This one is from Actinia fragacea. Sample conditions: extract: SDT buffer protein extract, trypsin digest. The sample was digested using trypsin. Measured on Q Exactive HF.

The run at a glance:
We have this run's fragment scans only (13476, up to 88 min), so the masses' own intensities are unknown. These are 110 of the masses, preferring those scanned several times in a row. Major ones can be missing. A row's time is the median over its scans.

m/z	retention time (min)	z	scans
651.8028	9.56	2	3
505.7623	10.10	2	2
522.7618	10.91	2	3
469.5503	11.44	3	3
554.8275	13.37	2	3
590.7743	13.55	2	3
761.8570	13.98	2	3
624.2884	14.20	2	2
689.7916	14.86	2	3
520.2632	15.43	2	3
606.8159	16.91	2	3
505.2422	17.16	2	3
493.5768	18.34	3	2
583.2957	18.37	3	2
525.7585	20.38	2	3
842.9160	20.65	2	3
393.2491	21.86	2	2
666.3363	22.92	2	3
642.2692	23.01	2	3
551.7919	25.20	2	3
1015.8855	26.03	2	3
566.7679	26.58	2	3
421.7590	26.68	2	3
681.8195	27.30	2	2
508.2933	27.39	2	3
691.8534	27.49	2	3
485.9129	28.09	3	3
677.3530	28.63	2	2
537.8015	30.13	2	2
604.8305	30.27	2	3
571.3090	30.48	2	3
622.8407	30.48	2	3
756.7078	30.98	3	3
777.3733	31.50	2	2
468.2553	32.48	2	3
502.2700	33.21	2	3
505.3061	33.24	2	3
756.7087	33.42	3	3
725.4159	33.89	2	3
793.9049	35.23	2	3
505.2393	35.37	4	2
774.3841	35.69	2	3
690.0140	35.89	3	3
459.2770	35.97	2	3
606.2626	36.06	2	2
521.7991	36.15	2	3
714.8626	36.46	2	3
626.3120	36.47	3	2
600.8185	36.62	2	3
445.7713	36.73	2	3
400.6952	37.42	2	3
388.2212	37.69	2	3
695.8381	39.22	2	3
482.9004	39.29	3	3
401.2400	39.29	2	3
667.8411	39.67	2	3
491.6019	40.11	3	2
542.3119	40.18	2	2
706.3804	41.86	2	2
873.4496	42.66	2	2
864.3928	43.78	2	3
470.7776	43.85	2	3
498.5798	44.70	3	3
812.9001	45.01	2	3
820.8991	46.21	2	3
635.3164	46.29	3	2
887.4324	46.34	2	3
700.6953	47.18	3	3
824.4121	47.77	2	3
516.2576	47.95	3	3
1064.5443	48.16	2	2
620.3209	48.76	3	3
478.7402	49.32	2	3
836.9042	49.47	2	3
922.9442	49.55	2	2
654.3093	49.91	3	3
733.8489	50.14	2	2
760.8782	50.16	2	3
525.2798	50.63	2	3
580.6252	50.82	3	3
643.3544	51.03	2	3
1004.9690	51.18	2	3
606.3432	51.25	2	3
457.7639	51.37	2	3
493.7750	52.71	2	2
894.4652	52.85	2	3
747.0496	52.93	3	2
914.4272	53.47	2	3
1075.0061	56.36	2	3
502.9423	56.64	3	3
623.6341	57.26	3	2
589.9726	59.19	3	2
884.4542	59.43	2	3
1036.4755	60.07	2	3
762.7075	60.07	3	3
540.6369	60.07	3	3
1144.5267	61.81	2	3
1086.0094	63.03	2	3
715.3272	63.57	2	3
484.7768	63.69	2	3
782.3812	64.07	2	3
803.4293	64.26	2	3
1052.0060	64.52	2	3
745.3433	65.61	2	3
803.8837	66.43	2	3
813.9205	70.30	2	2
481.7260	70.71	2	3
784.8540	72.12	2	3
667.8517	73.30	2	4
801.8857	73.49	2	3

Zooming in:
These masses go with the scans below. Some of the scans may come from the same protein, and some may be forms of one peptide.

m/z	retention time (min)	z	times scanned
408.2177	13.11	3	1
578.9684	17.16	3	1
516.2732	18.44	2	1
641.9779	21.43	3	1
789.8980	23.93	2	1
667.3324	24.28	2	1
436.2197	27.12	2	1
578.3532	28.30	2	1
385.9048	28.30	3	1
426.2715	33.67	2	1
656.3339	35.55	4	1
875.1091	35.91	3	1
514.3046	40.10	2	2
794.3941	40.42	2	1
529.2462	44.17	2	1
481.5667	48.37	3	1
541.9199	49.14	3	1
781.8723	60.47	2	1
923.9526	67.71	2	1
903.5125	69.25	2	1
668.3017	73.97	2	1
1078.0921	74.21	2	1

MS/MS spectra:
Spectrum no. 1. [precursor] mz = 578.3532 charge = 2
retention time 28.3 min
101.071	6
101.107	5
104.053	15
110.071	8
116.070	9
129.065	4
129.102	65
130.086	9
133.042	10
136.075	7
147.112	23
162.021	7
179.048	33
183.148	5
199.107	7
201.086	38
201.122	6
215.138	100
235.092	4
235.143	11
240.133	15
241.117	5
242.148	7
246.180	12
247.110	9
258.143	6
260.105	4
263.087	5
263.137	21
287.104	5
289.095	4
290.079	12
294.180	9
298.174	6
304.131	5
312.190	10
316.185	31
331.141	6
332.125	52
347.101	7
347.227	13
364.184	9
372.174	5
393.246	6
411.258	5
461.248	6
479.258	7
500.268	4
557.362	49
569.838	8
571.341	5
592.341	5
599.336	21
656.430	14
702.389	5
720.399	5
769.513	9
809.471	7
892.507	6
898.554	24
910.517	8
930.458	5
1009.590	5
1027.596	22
Proposed sequence: KEEIVPITVK
Estimated confidence: firm
From: 3-ketoacyl-CoA thiolase, mitochondrial-like (LOC116307168, A0A6P8J7X2, Actinia tenebrosa)
Ions assigned:
- 101.107: a1
- 129.102: y1-H2O
- 130.086: y1-NH3
- 147.112: y1
- 240.133: b2-H2O
- 241.117: b2-NH3
- 246.180: y2
- 258.143: b2
- 294.180: int(PIT-H2O)
- 312.190: int(PIT)
- 347.227: y3
- 372.174: int(EEI)
- 411.258: int(VPIT)
- 500.268: b4
- 557.362: y5
- 569.838: prec-NH3^2+
- 571.341: a5
- 599.336: b5
- 656.430: y6
- 769.513: y7
- 809.471: b7
- 892.507: b8-H2O
- 898.554: y8
- 910.517: b8
- 1009.590: b9
- 1027.596: y9

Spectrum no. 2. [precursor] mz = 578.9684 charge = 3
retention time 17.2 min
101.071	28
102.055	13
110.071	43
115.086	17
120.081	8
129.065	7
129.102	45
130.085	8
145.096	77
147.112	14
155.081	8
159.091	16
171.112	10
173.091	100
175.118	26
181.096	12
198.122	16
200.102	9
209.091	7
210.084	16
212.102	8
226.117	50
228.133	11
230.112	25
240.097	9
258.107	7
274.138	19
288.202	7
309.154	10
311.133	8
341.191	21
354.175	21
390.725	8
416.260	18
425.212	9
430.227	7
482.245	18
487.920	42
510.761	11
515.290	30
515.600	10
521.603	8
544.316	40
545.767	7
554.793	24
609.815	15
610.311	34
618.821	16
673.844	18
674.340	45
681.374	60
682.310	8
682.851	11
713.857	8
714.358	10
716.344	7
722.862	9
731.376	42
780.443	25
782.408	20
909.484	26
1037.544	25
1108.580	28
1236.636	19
Proposed sequence: TATPQQAQEVHQQLR
Estimated confidence: firm
From: Triosephosphate isomerase (LOC116304410, A0A6P8IS64, Actinia tenebrosa)
Ions assigned:
- 101.071: immonium Q
- 102.055: immonium E
- 110.071: immonium H
- 145.096: a2
- 155.081: b2-H2O
- 173.091: b2
- 175.118: y1
- 198.122: int(PQ-CO)
- 200.102: int(QA)
- 226.117: int(PQ)
- 230.112: int(QE-CO)
- 240.097: int(QE-H2O)
- 258.107: int(QE)
- 274.138: b3
- 288.202: y2
- 341.191: y5^2+
- 354.175: int(PQQ)
- 390.725: y6^2+
- 416.260: y3
- 425.212: int(PQQA)
- 487.920: y12^3+
- 510.761: y8-NH3^2+
- 521.603: y13^3+
- 544.316: y4
- 554.793: y9^2+
- 609.815: y10-H2O^2+
- 610.311: y10-NH3^2+
- 618.821: y10^2+
- 673.844: y11-H2O^2+
- 674.340: y11-NH3^2+
- 681.374: y5
- 682.310: int(PQQAQE)
- 682.851: y11^2+
- 722.862: y12-NH3^2+
- 731.376: y12^2+
- 780.443: y6
- 909.484: y7
- 1037.544: y8
- 1108.580: y9
- 1236.636: y10

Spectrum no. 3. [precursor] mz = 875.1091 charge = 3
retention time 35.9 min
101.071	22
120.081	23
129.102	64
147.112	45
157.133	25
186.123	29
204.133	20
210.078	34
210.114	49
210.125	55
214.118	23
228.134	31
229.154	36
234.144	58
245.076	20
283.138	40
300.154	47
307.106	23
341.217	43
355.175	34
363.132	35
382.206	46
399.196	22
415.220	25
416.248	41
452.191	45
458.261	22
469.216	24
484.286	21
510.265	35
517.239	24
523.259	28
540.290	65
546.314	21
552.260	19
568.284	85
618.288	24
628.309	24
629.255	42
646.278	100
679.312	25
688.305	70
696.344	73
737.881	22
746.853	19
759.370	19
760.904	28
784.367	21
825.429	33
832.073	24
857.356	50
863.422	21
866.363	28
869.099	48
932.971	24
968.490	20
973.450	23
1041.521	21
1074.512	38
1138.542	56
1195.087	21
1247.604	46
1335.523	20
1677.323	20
Proposed sequence: KGPEEFAVDEHPRPQSTLEQLSK as its M+1 isotope
Estimated confidence: firm
From: 3-ketoacyl-CoA thiolase, mitochondrial-like (LOC116307168, A0A6P8J7X2, Actinia tenebrosa)
Ions assigned:
- 101.071: immonium Q
- 120.081: immonium F
- 129.102: y1-H2O
- 147.112: y1
- 186.123: b2
- 234.144: y2
- 458.261: y4-NH3
- 746.853: b13^2+
- 759.370: b7
- 760.904: y13^2+
- 825.429: y14^2+
- 832.073: y22^3+
- 869.099: prec-NH3^3+
- 973.450: b9
- 1041.521: y18^2+
- 1074.512: b19^2+
- 1138.542: b20^2+
- 1195.087: b21^2+
- 1247.604: y22^2+

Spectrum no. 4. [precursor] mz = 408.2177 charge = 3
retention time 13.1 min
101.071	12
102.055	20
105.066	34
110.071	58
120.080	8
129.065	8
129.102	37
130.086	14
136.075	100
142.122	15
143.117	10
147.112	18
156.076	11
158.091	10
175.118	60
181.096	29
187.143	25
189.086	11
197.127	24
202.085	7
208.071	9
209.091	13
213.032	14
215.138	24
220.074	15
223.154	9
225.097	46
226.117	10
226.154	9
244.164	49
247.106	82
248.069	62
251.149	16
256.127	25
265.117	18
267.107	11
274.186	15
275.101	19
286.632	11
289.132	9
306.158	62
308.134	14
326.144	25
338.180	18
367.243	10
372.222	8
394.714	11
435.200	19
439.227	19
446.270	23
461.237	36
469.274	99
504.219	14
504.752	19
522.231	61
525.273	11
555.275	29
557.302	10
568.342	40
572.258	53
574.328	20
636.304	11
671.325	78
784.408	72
Proposed sequence: ITSHLVHEMR
Estimated confidence: firm
From: 3-ketoacyl-CoA thiolase, mitochondrial-like (LOC116307168, A0A6P8J7X2, Actinia tenebrosa)
Ions assigned:
- 102.055: immonium E
- 110.071: immonium H
- 158.091: y1-NH3
- 175.118: y1
- 187.143: a2
- 197.127: b2-H2O
- 215.138: b2
- 286.632: y4^2+
- 289.132: y2-NH3
- 306.158: y2
- 308.134: int(TSH-H2O)
- 326.144: int(TSH)
- 338.180: int(SHL)
- 435.200: y3
- 439.227: b4
- 461.237: y7^2+
- 504.752: y8^2+
- 555.275: y9^2+
- 572.258: y4
- 671.325: y5
- 784.408: y6

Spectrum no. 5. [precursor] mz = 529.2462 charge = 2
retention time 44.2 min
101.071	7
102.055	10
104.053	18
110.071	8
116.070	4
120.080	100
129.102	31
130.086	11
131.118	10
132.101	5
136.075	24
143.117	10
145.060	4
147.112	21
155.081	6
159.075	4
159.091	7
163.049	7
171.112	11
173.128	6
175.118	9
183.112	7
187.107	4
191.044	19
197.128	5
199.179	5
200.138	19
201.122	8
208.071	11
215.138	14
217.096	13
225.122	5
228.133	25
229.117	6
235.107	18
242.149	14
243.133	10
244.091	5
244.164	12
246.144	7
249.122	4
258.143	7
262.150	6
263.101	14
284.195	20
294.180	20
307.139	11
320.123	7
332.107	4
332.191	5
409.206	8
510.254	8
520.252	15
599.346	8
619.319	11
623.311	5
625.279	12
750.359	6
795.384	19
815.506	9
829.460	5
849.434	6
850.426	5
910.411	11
Proposed sequence: FDGIDTDFK
Estimated confidence: firm
From: LOW QUALITY PROTEIN: dynein beta chain, ciliary-like (LOC116291215, A0A6P8HER0, Actinia tenebrosa)
Ions assigned:
- 120.080: immonium F
- 129.102: y1-H2O
- 130.086: y1-NH3
- 147.112: y1
- 235.107: a2
- 263.101: b2
- 294.180: y2
- 320.123: b3
- 332.107: int(DTD)
- 409.206: y3
- 510.254: y4
- 625.279: y5
- 795.384: y7
- 910.411: y8

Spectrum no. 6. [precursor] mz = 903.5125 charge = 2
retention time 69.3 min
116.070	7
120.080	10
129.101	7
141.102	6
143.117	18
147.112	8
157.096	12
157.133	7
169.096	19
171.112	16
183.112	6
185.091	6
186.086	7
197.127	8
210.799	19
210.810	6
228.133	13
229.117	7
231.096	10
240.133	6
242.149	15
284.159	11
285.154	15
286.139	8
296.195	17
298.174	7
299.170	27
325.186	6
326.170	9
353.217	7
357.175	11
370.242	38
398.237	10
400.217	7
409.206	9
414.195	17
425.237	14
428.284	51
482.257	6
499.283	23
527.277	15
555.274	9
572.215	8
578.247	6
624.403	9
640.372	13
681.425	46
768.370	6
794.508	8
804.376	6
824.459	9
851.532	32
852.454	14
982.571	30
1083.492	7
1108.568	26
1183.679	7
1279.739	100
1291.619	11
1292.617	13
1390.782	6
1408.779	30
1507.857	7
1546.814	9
Proposed sequence: GIAGVEPSIMGIGPVPAIK
Estimated confidence: firm
From: 3-ketoacyl-CoA thiolase, mitochondrial-like (LOC116307168, A0A6P8J7X2, Actinia tenebrosa)
Ions assigned:
- 129.101: y1-H2O
- 141.102: int(PA-CO)
- 143.117: a2
- 147.112: y1
- 157.096: int(GV)
- 169.096: int(PA)
- 171.112: b2
- 185.091: int(PS)
- 197.127: int(PV)
- 228.133: int(AGV)
- 229.117: int(VE)
- 242.149: b3
- 286.139: int(GVE)
- 298.174: int(PSI)
- 299.170: b4
- 325.186: int(GIGP)
- 326.170: int(VEP)
- 357.175: int(AGVE)
- 370.242: a5
- 398.237: b5
- 428.284: y4
- 499.283: a6
- 527.277: b6
- 624.403: y6
- 640.372: y13^2+
- 681.425: y7
- 794.508: y8
- 851.532: y9
- 982.571: y10
- 1279.739: y13
- 1390.782: y14-H2O
- 1408.779: y14
- 1507.857: y15
- 1546.814: b17

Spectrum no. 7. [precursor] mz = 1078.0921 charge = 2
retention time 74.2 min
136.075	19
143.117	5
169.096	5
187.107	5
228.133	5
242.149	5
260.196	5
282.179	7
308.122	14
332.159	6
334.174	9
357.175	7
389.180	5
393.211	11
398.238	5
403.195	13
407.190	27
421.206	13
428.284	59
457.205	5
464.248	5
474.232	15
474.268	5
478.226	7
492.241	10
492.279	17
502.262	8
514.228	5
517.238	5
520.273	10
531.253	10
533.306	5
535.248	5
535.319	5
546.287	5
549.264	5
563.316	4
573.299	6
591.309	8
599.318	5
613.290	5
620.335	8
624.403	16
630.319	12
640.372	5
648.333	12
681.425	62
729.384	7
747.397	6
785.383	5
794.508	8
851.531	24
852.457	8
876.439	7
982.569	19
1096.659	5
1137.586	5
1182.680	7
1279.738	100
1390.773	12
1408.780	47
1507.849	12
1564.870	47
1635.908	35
Against scan 6, the neutral mass is about 349.16 Da heavier. The peaks in common include that scan's y7, y8, y9, y10, y13, y13^2+, y14 and y15. Shifted by that mass: that scan's b2 to 520.273 (b5 here), b3 to 591.309 (b6 here), b4 to 648.333 (b7 here), b5 to 747.397 (b8 here), b6 to 876.439 (b9 here).
Proposed sequence: VSYGIAGVEPSIMGIGPVPAIK
Estimated confidence: firm
From: 3-ketoacyl-CoA thiolase, mitochondrial-like (LOC116307168, A0A6P8J7X2, Actinia tenebrosa)
Ions assigned:
- 136.075: immonium Y
- 169.096: b2-H2O
- 187.107: b2
- 228.133: int(AGV)
- 242.149: int(GIA)
- 260.196: y2
- 282.179: int(PAI)
- 308.122: int(SYG)
- 332.159: b3-H2O
- 334.174: int(YGI)
- 357.175: int(AGVE)
- 389.180: b4-H2O
- 407.190: b4
- 421.206: int(SYGI)
- 428.284: y4
- 492.279: a5
- 502.262: b5-H2O
- 520.273: b5
- 563.316: a6
- 573.299: b6-H2O
- 591.309: b6
- 599.318: int(PSIMGI)
- 620.335: a7
- 624.403: y6
- 630.319: b7-H2O
- 640.372: y13^2+
- 648.333: b7
- 681.425: y7
- 729.384: b8-H2O
- 747.397: b8
- 794.508: y8
- 851.531: y9
- 876.439: b9
- 982.569: y10
- 1182.680: y12
- 1279.738: y13
- 1390.773: y14-H2O
- 1408.780: y14
- 1507.849: y15
- 1564.870: y16
- 1635.908: y17

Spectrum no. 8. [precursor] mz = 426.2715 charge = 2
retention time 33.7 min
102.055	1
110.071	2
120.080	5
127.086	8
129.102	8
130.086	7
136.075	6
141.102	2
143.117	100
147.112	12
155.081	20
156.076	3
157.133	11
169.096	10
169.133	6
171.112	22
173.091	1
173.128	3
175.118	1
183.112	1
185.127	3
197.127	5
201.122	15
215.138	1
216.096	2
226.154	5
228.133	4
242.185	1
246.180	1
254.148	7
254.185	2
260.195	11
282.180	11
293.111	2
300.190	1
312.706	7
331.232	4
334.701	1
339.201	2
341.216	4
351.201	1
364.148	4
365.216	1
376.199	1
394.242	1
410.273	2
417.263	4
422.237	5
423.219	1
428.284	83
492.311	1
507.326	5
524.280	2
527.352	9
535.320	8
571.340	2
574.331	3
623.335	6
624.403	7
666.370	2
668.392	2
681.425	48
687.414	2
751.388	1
Relative to scan 6, this peptide measures about 954.48 Da lighter. The peaks in common include scan 6's b2, y1, y4, y6 and y7.
Proposed sequence: GIGPVPAIK
Estimated confidence: firm
From: 3-ketoacyl-CoA thiolase, mitochondrial-like (LOC116307168, A0A6P8J7X2, Actinia tenebrosa)
Ions assigned:
- 127.086: int(GP-CO)
- 129.102: y1-H2O
- 130.086: y1-NH3
- 141.102: int(PA-CO)
- 143.117: a2
- 147.112: y1
- 155.081: int(GP)
- 157.133: int(AI-CO)
- 169.096: int(PA)
- 169.133: int(PV-CO)
- 171.112: b2
- 185.127: int(AI)
- 197.127: int(PV)
- 228.133: b3
- 242.185: y2-H2O
- 254.148: int(GPV)
- 260.195: y2
- 282.180: int(PAI)
- 312.706: y6^2+
- 331.232: y3
- 341.216: y7^2+
- 351.201: int(GPVP)
- 365.216: int(PVPA)
- 410.273: y4-H2O
- 417.263: prec-H2O^2+
- 428.284: y4
- 527.352: y5
- 574.331: b7-H2O
- 624.403: y6
- 681.425: y7
- 687.414: b8-H2O

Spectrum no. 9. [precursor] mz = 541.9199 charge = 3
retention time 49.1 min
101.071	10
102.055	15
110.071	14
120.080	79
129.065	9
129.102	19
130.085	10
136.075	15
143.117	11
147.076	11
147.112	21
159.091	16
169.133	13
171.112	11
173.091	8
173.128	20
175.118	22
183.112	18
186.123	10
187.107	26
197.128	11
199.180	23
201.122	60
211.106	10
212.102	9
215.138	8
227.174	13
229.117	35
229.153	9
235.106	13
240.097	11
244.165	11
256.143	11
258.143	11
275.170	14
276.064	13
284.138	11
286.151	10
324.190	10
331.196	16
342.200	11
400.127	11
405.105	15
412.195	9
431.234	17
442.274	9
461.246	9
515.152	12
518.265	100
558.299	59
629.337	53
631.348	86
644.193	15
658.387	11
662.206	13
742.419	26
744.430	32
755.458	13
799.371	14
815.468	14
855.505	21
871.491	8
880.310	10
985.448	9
Proposed sequence: EQC[Carbamidomethyl]DEFALLSQQR
Estimated confidence: firm
From: 3-ketoacyl-CoA thiolase, mitochondrial-like (LOC116307168, A0A6P8J7X2, Actinia tenebrosa)
Ions assigned:
- 101.071: immonium Q
- 102.055: a1
- 120.080: immonium F
- 175.118: y1
- 240.097: b2-H2O
- 286.151: y2-NH3
- 400.127: b3-H2O
- 405.105: int(C[Carbamidomethyl]DE)
- 431.234: y3
- 515.152: b4-H2O
- 518.265: y4
- 631.348: y5
- 644.193: b5-H2O
- 662.206: b5
- 744.430: y6
- 815.468: y7
- 880.310: b7

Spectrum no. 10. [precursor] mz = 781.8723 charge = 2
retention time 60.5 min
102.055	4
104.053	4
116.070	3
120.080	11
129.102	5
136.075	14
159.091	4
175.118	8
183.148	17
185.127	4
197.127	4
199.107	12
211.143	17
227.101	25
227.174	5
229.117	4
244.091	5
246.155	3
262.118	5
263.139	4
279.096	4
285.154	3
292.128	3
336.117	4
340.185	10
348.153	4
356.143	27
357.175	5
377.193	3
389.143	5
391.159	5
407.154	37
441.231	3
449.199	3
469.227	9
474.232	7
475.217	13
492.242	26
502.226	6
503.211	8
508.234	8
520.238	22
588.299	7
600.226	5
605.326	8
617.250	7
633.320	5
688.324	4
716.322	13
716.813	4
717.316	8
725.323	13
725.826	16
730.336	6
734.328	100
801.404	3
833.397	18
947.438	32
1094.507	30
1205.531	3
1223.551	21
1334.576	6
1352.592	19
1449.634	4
Proposed sequence: LPEEFNVPEMMAR
Estimated confidence: firm
From: LOW QUALITY PROTEIN: dynein beta chain, ciliary-like (LOC116291215, A0A6P8HER0, Actinia tenebrosa)
Ions assigned:
- 102.055: immonium E
- 104.053: immonium M
- 120.080: immonium F
- 175.118: y1
- 183.148: a2
- 197.127: int(VP)
- 199.107: int(PE-CO)
- 211.143: b2
- 227.101: int(PE)
- 246.155: y2
- 262.118: int(FN)
- 340.185: b3
- 356.143: int(PEE)
- 377.193: y3
- 391.159: int(EFN)
- 441.231: a4
- 469.227: b4
- 503.211: int(PEEF)
- 508.234: y4
- 617.250: int(PEEFN)
- 716.322: y6-H2O
- 716.813: y12-NH3^2+
- 725.323: y12^2+
- 725.826: y12^2+ iso1
- 730.336: b6
- 734.328: y6
- 833.397: y7
- 947.438: y8
- 1094.507: y9
- 1205.531: y10-H2O
- 1223.551: y10
- 1334.576: y11-H2O
- 1352.592: y11
- 1449.634: y12

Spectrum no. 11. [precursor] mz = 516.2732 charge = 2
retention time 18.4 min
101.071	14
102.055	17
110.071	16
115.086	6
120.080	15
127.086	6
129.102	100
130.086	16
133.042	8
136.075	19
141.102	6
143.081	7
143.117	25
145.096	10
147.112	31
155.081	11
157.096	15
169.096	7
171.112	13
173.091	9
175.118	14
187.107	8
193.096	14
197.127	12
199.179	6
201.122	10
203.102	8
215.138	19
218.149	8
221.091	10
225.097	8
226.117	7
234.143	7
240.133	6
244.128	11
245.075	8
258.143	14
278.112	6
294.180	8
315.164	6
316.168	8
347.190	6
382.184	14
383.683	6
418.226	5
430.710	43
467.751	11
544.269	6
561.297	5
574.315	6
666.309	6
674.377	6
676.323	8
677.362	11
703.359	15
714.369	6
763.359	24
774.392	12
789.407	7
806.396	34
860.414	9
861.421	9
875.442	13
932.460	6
Proposed sequence: GVTAENLAEK
Estimated confidence: firm
From: 3-ketoacyl-CoA thiolase, mitochondrial-like (LOC116307168, A0A6P8J7X2, Actinia tenebrosa)
Ions assigned:
- 102.055: immonium E
- 129.102: a2
- 130.086: y1-NH3
- 147.112: y1
- 157.096: b2
- 240.133: b3-H2O
- 258.143: b3
- 347.190: y3
- 574.315: y5
- 703.359: y6
- 774.392: y7
- 875.442: y8

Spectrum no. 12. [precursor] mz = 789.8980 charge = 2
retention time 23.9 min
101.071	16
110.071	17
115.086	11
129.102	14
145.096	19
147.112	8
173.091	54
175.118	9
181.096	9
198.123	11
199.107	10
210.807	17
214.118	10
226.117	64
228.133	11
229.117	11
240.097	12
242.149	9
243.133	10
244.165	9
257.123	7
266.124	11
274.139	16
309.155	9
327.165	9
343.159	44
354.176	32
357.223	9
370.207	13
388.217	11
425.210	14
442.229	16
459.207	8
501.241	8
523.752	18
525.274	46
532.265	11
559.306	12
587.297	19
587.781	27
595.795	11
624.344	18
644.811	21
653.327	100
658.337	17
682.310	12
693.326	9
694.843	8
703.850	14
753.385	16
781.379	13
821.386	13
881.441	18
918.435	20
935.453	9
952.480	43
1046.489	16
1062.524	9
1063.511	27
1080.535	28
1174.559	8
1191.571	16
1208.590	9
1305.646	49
Relative to scan 2, the neutral mass is about 156.10 Da lighter. Shared peaks include that scan's b2 and b3. Shifted by that mass: scan 2's y4 to 388.217 (y3 here), y5 to 525.274 (y4 here), y6 to 624.344 (y5 here), y7 to 753.385 (y6 here), y8 to 881.441 (y7 here).
Proposed sequence: TATPQQAQEVHQQL
Estimated confidence: firm
From: Triosephosphate isomerase (LOC116304410, A0A6P8IS64, Actinia tenebrosa)
Ions assigned:
- 101.071: immonium Q
- 110.071: immonium H
- 145.096: a2
- 173.091: b2
- 181.096: int(TP-H2O)
- 198.123: int(PQ-CO)
- 199.107: int(TP)
- 226.117: int(PQ)
- 229.117: int(EV)
- 242.149: y2-H2O
- 243.133: y2-NH3
- 257.123: int(QQ)
- 266.124: int(HQ)
- 274.139: b3
- 309.155: int(TPQ-H2O)
- 327.165: int(TPQ)
- 354.176: int(PQQ)
- 370.207: y3-H2O
- 388.217: y3
- 425.210: int(PQQA)
- 525.274: y4
- 595.795: y10-H2O^2+
- 624.344: y5
- 644.811: y11-NH3^2+
- 653.327: y11^2+
- 682.310: int(PQQAQE)
- 694.843: y12-H2O^2+
- 703.850: y12^2+
- 753.385: y6
- 781.379: prec-NH3^2+
- 881.441: y7
- 935.453: y8-NH3
- 952.480: y8
- 1062.524: y9-H2O
- 1063.511: y9-NH3
- 1080.535: y9
- 1191.571: b11
- 1208.590: y10
- 1305.646: y11

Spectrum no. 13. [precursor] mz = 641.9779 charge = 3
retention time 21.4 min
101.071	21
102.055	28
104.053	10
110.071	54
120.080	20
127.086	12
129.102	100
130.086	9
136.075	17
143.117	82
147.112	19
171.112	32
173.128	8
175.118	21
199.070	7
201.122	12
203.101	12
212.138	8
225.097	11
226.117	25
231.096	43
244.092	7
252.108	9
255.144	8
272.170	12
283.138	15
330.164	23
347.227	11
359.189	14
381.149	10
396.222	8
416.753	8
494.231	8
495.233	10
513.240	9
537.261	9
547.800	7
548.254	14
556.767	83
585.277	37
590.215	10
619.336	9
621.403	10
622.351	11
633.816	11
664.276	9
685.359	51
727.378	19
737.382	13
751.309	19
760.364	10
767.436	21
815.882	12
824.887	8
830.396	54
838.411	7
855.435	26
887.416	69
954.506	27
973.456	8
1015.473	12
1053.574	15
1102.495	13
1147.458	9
Proposed sequence: KGPEEFAVDEHPRPQST
Estimated confidence: tentative
From: 3-ketoacyl-CoA thiolase, mitochondrial-like (LOC116307168, A0A6P8J7X2, Actinia tenebrosa), if the peptide is right
Ions assigned:
- 101.071: immonium Q
- 102.055: y1-H2O
- 110.071: immonium H
- 120.080: immonium F
- 685.359: y6
- 973.456: b9
- 1102.495: b10

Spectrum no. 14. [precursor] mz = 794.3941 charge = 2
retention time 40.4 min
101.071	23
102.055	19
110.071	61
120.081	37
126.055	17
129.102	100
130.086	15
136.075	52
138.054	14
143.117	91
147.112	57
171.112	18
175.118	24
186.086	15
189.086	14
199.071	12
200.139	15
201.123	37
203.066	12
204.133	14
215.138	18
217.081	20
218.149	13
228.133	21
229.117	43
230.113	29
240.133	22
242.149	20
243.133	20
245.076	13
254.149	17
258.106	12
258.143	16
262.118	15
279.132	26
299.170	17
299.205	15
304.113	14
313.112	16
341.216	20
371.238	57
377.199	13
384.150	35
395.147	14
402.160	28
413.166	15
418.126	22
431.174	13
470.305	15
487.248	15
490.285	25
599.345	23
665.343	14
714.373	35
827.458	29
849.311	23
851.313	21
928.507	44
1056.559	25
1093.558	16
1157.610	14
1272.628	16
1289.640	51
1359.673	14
Proposed sequence: IDSDTQTLDEVPVR
Estimated confidence: firm
From: PDZ domain-containing protein 7-like (LOC116292201, A0A6P8HKB0, Actinia tenebrosa)
Ions assigned:
- 101.071: immonium Q
- 102.055: immonium E
- 175.118: y1
- 201.123: a2
- 229.117: b2
- 304.113: int(SDT)
- 371.238: y3
- 413.166: b4-H2O
- 431.174: b4
- 470.305: y4
- 599.345: y5
- 714.373: y6
- 827.458: y7
- 928.507: y8
- 1056.559: y9
- 1157.610: y10
- 1272.628: y11
- 1359.673: y12

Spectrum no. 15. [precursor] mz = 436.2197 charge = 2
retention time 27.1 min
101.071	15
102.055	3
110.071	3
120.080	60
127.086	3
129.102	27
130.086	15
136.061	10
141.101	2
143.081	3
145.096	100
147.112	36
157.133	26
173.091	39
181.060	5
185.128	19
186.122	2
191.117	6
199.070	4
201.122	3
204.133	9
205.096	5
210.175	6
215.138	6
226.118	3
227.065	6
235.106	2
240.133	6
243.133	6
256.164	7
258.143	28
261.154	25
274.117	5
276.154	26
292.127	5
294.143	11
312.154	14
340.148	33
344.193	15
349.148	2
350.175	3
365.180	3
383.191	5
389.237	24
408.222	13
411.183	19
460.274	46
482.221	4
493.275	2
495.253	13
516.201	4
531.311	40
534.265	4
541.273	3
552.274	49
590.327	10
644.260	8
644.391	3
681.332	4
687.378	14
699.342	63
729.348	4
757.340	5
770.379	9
Proposed sequence: TAFGSFGGK
Estimated confidence: firm
From: 3-ketoacyl-CoA thiolase, mitochondrial-like (LOC116307168, A0A6P8J7X2, Actinia tenebrosa)
Ions assigned:
- 120.080: immonium F
- 129.102: y1-H2O
- 130.086: y1-NH3
- 145.096: a2
- 147.112: y1
- 173.091: b2
- 186.122: y2-H2O
- 204.133: y2
- 205.096: int(FG)
- 235.106: int(SF)
- 261.154: y3
- 274.117: int(FGS-H2O)
- 292.127: int(FGS)
- 349.148: int(GSFG)
- 350.175: y7^2+
- 408.222: y4
- 495.253: y5
- 534.265: y6-H2O
- 552.274: y6
- 681.332: y7-H2O
- 699.342: y7
- 770.379: y8

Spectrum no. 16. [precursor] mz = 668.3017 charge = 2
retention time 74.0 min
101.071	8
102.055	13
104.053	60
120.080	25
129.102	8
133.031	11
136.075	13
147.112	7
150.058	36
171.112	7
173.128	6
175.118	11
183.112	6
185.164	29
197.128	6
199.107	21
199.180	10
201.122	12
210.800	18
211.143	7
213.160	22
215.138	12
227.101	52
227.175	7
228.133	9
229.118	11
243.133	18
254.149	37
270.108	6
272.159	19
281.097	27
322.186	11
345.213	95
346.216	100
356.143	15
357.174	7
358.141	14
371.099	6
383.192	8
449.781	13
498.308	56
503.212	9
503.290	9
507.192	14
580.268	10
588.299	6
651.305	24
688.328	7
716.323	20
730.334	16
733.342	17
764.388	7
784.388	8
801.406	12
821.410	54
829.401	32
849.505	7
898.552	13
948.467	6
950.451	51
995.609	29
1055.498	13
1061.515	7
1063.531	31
Relative to scan 10, the neutral mass is about 227.14 Da lighter. Recurring here: that scan's b2 and b6. Shifted by that mass: that scan's y3 to 150.058 (y1 here), y4 to 281.097 (y2 here), y6 to 507.192 (y4 here).
Proposed sequence: LPEEFNVPEMM
Estimated confidence: fair
From: LOW QUALITY PROTEIN: dynein beta chain, ciliary-like (LOC116291215, A0A6P8HER0, Actinia tenebrosa), if the peptide is right
Ions assigned:
- 102.055: immonium E
- 104.053: immonium M
- 120.080: immonium F
- 150.058: y1
- 211.143: b2
- 281.097: y2
- 507.192: y4
- 730.334: b6
- 801.406: a7
- 829.401: b7
- 1055.498: b9

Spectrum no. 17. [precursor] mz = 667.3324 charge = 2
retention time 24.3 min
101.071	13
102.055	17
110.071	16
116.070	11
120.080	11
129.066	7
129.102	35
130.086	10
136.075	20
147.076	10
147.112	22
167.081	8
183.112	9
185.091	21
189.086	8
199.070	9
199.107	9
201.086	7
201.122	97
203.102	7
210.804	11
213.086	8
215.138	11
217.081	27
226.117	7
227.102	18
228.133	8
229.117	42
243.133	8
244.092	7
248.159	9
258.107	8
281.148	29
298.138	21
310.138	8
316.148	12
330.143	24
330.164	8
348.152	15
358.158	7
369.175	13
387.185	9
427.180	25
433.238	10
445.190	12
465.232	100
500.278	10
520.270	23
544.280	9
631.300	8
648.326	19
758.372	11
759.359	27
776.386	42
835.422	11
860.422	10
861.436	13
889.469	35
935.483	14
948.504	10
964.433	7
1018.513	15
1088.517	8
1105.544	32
Proposed sequence: DLSEIQQSNATK
Estimated confidence: firm
From: (S)-3-amino-2-methylpropionate transaminase (LOC116302379, A0A6P8IL65, Actinia tenebrosa)
Ions assigned:
- 101.071: immonium Q
- 102.055: immonium E
- 129.102: y1-H2O
- 130.086: y1-NH3
- 147.112: y1
- 189.086: int(SE-CO)
- 199.070: int(SE-H2O)
- 201.122: a2
- 215.138: int(EI-CO)
- 217.081: int(SE)
- 229.117: b2
- 243.133: int(EI)
- 248.159: y2
- 298.138: b3-H2O
- 316.148: b3
- 330.164: int(LSE)
- 427.180: b4-H2O
- 433.238: y4
- 445.190: b4
- 520.270: y5
- 631.300: y6-NH3
- 648.326: y6
- 758.372: y7-H2O
- 759.359: y7-NH3
- 776.386: y7
- 889.469: y8
- 1018.513: y9
- 1088.517: y10-NH3
- 1105.544: y10

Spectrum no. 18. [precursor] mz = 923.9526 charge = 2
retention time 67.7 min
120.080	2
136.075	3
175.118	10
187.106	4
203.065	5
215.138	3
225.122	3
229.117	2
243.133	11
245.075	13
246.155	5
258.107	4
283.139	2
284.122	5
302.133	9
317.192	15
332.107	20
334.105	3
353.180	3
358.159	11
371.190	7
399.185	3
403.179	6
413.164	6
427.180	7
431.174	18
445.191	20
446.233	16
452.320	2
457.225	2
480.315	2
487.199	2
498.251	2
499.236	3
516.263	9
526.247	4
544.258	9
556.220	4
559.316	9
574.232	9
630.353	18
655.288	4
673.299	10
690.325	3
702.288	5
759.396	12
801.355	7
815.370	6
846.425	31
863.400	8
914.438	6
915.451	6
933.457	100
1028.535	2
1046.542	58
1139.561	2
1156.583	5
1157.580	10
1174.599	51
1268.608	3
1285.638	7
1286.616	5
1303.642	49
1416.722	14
Proposed sequence: VSDELEQLSSEALEAAR
Estimated confidence: firm
From: 60S ribosomal protein L10-like (LOC116308881, A0A6P8J675, Actinia tenebrosa)
Ions assigned:
- 175.118: y1
- 187.106: b2
- 203.065: int(SD)
- 215.138: int(EL-CO)
- 225.122: int(EL-H2O)
- 243.133: int(EL)
- 245.075: int(DE)
- 246.155: y2
- 258.107: int(EQ)
- 284.122: b3-H2O
- 302.133: b3
- 317.192: y3
- 332.107: int(SDE)
- 353.180: int(LEQ-H2O)
- 358.159: int(DEL)
- 371.190: int(LEQ)
- 403.179: a4
- 413.164: b4-H2O
- 431.174: b4
- 445.191: int(SDEL)
- 446.233: y4
- 487.199: int(DELE)
- 516.263: a5
- 526.247: b5-H2O
- 544.258: b5
- 559.316: y5
- 630.353: y6
- 655.288: b6-H2O
- 673.299: b6
- 759.396: y7
- 801.355: b7
- 846.425: y8
- 914.438: b8
- 933.457: y9
- 1028.535: y10-H2O
- 1046.542: y10
- 1156.583: y11-H2O
- 1157.580: y11-NH3
- 1174.599: y11
- 1285.638: y12-H2O
- 1286.616: y12-NH3
- 1303.642: y12
- 1416.722: y13

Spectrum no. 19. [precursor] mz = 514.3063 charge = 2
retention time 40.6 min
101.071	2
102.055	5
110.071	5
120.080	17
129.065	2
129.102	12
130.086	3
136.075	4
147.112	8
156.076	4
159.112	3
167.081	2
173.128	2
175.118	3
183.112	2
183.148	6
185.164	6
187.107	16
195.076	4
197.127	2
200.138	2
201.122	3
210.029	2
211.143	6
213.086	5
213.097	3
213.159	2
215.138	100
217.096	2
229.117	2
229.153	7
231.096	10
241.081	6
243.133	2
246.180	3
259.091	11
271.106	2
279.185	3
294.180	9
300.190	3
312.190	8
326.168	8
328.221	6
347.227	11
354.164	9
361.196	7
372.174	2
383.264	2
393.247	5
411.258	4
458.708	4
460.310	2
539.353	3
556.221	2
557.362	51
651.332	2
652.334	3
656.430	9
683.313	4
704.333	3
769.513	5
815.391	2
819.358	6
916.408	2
Relative to scan 1, this peptide measures about 128.09 Da lighter. Shared peaks include scan 1's y1, y2, y3, y5, y6 and y7. Moved by the same mass: scan 1's b4 to 372.174 (b3 here).
Proposed sequence: EEIVPITVK
Estimated confidence: firm
From: 3-ketoacyl-CoA thiolase, mitochondrial-like (LOC116307168, A0A6P8J7X2, Actinia tenebrosa)
Ions assigned:
- 102.055: a1
- 129.102: y1-H2O
- 130.086: y1-NH3
- 147.112: y1
- 229.153: y2-NH3
- 231.096: a2
- 241.081: b2-H2O
- 246.180: y2
- 259.091: b2
- 279.185: y5^2+
- 294.180: int(PIT-H2O)
- 312.190: int(PIT)
- 347.227: y3
- 354.164: b3-H2O
- 372.174: b3
- 411.258: int(VPIT)
- 460.310: y4
- 539.353: y5-H2O
- 557.362: y5
- 656.430: y6
- 769.513: y7

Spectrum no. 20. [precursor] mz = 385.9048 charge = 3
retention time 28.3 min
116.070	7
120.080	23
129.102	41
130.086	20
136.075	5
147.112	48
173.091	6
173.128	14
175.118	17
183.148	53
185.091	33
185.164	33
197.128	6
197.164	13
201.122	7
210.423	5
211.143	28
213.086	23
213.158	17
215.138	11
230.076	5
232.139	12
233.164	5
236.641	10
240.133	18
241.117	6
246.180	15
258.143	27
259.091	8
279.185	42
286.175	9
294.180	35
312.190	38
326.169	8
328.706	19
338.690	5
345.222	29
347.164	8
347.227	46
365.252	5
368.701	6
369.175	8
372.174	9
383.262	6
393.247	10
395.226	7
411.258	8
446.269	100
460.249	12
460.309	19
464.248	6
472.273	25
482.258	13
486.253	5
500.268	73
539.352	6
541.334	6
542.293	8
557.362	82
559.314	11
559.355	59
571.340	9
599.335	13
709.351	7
Same neutral mass as scan 1, at another charge and at about the same time. Recurring here: scan 1's b2, b4, b5, y1, y2, y3 and y5.
Proposed sequence: KEEIVPITVK
Estimated confidence: firm
From: 3-ketoacyl-CoA thiolase, mitochondrial-like (LOC116307168, A0A6P8J7X2, Actinia tenebrosa)
Ions assigned:
- 129.102: y1-H2O
- 130.086: y1-NH3
- 147.112: y1
- 185.091: b3-H2O^2+
- 240.133: b2-H2O
- 241.117: b2-NH3
- 246.180: y2
- 258.143: b2
- 279.185: y5^2+
- 294.180: int(PIT-H2O)
- 312.190: int(PIT)
- 347.227: y3
- 369.175: b3-H2O
- 372.174: int(EEI)
- 411.258: int(VPIT)
- 460.309: y4
- 472.273: a4
- 482.258: b4-H2O
- 500.268: b4
- 539.352: y5-H2O
- 557.362: y5
- 571.340: a5
- 599.335: b5

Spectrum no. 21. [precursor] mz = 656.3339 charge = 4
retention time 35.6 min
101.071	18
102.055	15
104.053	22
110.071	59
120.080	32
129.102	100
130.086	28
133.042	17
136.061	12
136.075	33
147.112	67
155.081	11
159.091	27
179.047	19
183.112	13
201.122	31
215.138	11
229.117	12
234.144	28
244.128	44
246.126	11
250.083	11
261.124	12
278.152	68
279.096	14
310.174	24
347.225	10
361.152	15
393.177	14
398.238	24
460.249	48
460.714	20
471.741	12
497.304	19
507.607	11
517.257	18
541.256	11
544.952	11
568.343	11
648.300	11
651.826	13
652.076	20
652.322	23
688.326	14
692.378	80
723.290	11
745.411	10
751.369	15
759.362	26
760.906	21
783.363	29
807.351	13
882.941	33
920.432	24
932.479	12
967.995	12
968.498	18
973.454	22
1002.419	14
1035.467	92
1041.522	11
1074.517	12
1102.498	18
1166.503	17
Proposed sequence: KGPEEFAVDEHPRPQSTLEQLSK
Estimated confidence: firm
From: 3-ketoacyl-CoA thiolase, mitochondrial-like (LOC116307168, A0A6P8J7X2, Actinia tenebrosa)
Ions assigned:
- 101.071: immonium Q
- 102.055: immonium E
- 110.071: immonium H
- 120.080: immonium F
- 129.102: y1-H2O
- 130.086: y1-NH3
- 147.112: y1
- 234.144: y2
- 347.225: y3
- 507.607: y13^3+
- 541.256: b5
- 651.826: prec-H2O^4+
- 652.076: prec-NH3^4+
- 652.322: prec-NH3^4+ iso1
- 688.326: b6
- 692.378: y12^2+
- 759.362: b7
- 760.906: y13^2+
- 882.941: y15^2+
- 932.479: y16^2+
- 967.995: y17^2+
- 968.498: y17^2+ iso1
- 973.454: b9
- 1041.522: y18^2+
- 1074.517: b19^2+
- 1102.498: b10

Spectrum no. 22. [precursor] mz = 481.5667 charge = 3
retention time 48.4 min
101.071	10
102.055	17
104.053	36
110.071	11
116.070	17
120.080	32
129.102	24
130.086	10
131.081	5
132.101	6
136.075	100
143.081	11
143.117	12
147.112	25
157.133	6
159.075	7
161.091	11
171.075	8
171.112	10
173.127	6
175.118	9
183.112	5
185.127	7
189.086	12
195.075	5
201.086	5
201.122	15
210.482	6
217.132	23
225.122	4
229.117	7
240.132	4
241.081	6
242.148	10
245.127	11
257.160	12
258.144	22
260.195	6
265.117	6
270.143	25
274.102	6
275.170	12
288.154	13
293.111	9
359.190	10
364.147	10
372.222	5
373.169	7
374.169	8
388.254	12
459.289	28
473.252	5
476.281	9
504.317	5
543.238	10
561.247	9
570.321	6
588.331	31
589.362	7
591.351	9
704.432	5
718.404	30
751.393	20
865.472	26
Proposed sequence: STVASDMYEALQK
Estimated confidence: firm
From: Aminopeptidase (LOC116303099, A0A6P8IPN2, Actinia tenebrosa)
Ions assigned:
- 101.071: immonium Q
- 102.055: immonium E
- 104.053: immonium M
- 129.102: y1-H2O
- 130.086: y1-NH3
- 131.081: int(AS-CO)
- 136.075: immonium Y
- 143.117: int(VA-CO)
- 147.112: y1
- 157.133: int(AL-CO)
- 159.075: int(AS)
- 161.091: a2
- 171.075: b2-H2O
- 171.112: int(VA)
- 173.127: int(TV-CO)
- 183.112: int(TV-H2O)
- 185.127: int(AL)
- 189.086: b2
- 201.086: int(EA)
- 201.122: int(TV)
- 242.148: int(LQ)
- 257.160: y2-H2O
- 258.144: y2-NH3
- 265.117: int(YE-CO)
- 270.143: b3-H2O
- 274.102: int(ASD)
- 275.170: y2
- 288.154: b3
- 293.111: int(YE)
- 359.190: b4
- 364.147: int(YEA)
- 373.169: int(VASD)
- 388.254: y3
- 459.289: y4
- 543.238: b6-H2O
- 561.247: b6
- 570.321: y5-H2O
- 588.331: y5
- 751.393: y6

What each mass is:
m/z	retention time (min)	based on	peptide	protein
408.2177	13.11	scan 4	ITSHLVHEMR	3-ketoacyl-CoA thiolase, mitochondrial-like (A0A6P8J7X2)
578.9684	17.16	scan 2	TATPQQAQEVHQQLR	Triosephosphate isomerase (A0A6P8IS64)
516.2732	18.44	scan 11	GVTAENLAEK	3-ketoacyl-CoA thiolase, mitochondrial-like (A0A6P8J7X2)
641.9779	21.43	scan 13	KGPEEFAVDEHPRPQST (uncertain)	3-ketoacyl-CoA thiolase, mitochondrial-like (A0A6P8J7X2), if the peptide is right
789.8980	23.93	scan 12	TATPQQAQEVHQQL	Triosephosphate isomerase (A0A6P8IS64)
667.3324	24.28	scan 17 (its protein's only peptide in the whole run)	DLSEIQQSNATK	(S)-3-amino-2-methylpropionate transaminase (A0A6P8IL65) (rests on one peptide)
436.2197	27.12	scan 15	TAFGSFGGK	3-ketoacyl-CoA thiolase, mitochondrial-like (A0A6P8J7X2)
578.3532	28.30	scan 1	KEEIVPITVK	3-ketoacyl-CoA thiolase, mitochondrial-like (A0A6P8J7X2)
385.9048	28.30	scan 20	KEEIVPITVK	3-ketoacyl-CoA thiolase, mitochondrial-like (A0A6P8J7X2)
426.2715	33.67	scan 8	GIGPVPAIK	3-ketoacyl-CoA thiolase, mitochondrial-like (A0A6P8J7X2)
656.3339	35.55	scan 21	KGPEEFAVDEHPRPQSTLEQLSK	3-ketoacyl-CoA thiolase, mitochondrial-like (A0A6P8J7X2)
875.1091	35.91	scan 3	KGPEEFAVDEHPRPQSTLEQLSK as its M+1 isotope	3-ketoacyl-CoA thiolase, mitochondrial-like (A0A6P8J7X2)
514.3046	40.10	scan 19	EEIVPITVK	3-ketoacyl-CoA thiolase, mitochondrial-like (A0A6P8J7X2)
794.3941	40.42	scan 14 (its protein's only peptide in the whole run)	IDSDTQTLDEVPVR	PDZ domain-containing protein 7-like (A0A6P8HKB0) (rests on one peptide)
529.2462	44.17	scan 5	FDGIDTDFK	LOW QUALITY PROTEIN: dynein beta chain, ciliary-like (A0A6P8HER0)
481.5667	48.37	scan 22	STVASDMYEALQK	Aminopeptidase (A0A6P8IPN2)
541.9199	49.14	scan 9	EQC[Carbamidomethyl]DEFALLSQQR	3-ketoacyl-CoA thiolase, mitochondrial-like (A0A6P8J7X2)
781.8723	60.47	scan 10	LPEEFNVPEMMAR	LOW QUALITY PROTEIN: dynein beta chain, ciliary-like (A0A6P8HER0)
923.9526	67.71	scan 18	VSDELEQLSSEALEAAR	60S ribosomal protein L10-like (A0A6P8J675)
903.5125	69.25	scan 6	GIAGVEPSIMGIGPVPAIK	3-ketoacyl-CoA thiolase, mitochondrial-like (A0A6P8J7X2)
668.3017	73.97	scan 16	LPEEFNVPEMM (uncertain)	LOW QUALITY PROTEIN: dynein beta chain, ciliary-like (A0A6P8HER0), if the peptide is right
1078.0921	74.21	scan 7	VSYGIAGVEPSIMGIGPVPAIK	3-ketoacyl-CoA thiolase, mitochondrial-like (A0A6P8J7X2)

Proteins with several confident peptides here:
- Scans 1, 3, 4, 6, 7, 8, 9, 11, 15, 19, 20 and 21: 10 peptides of 3-ketoacyl-CoA thiolase, mitochondrial-like (LOC116307168, A0A6P8J7X2, Actinia tenebrosa). These scans cover residues 15-23, 162-171, 177-189, 200-209, 212-234, 280-301 and 361-370 of its 397 residues. Scan 13 may belong here too.
- Scans 2 and 12: 2 peptides of Triosephosphate isomerase (LOC116304410, A0A6P8IS64, Actinia tenebrosa). These scans cover residues 174-188 of its 247 residues.
- Scans 5 and 10: 2 peptides of LOW QUALITY PROTEIN: dynein beta chain, ciliary-like (LOC116291215, A0A6P8HER0, Actinia tenebrosa). These scans cover residues 1515-1523 and 4202-4214 of its 4456 residues. Scan 16 may belong here too.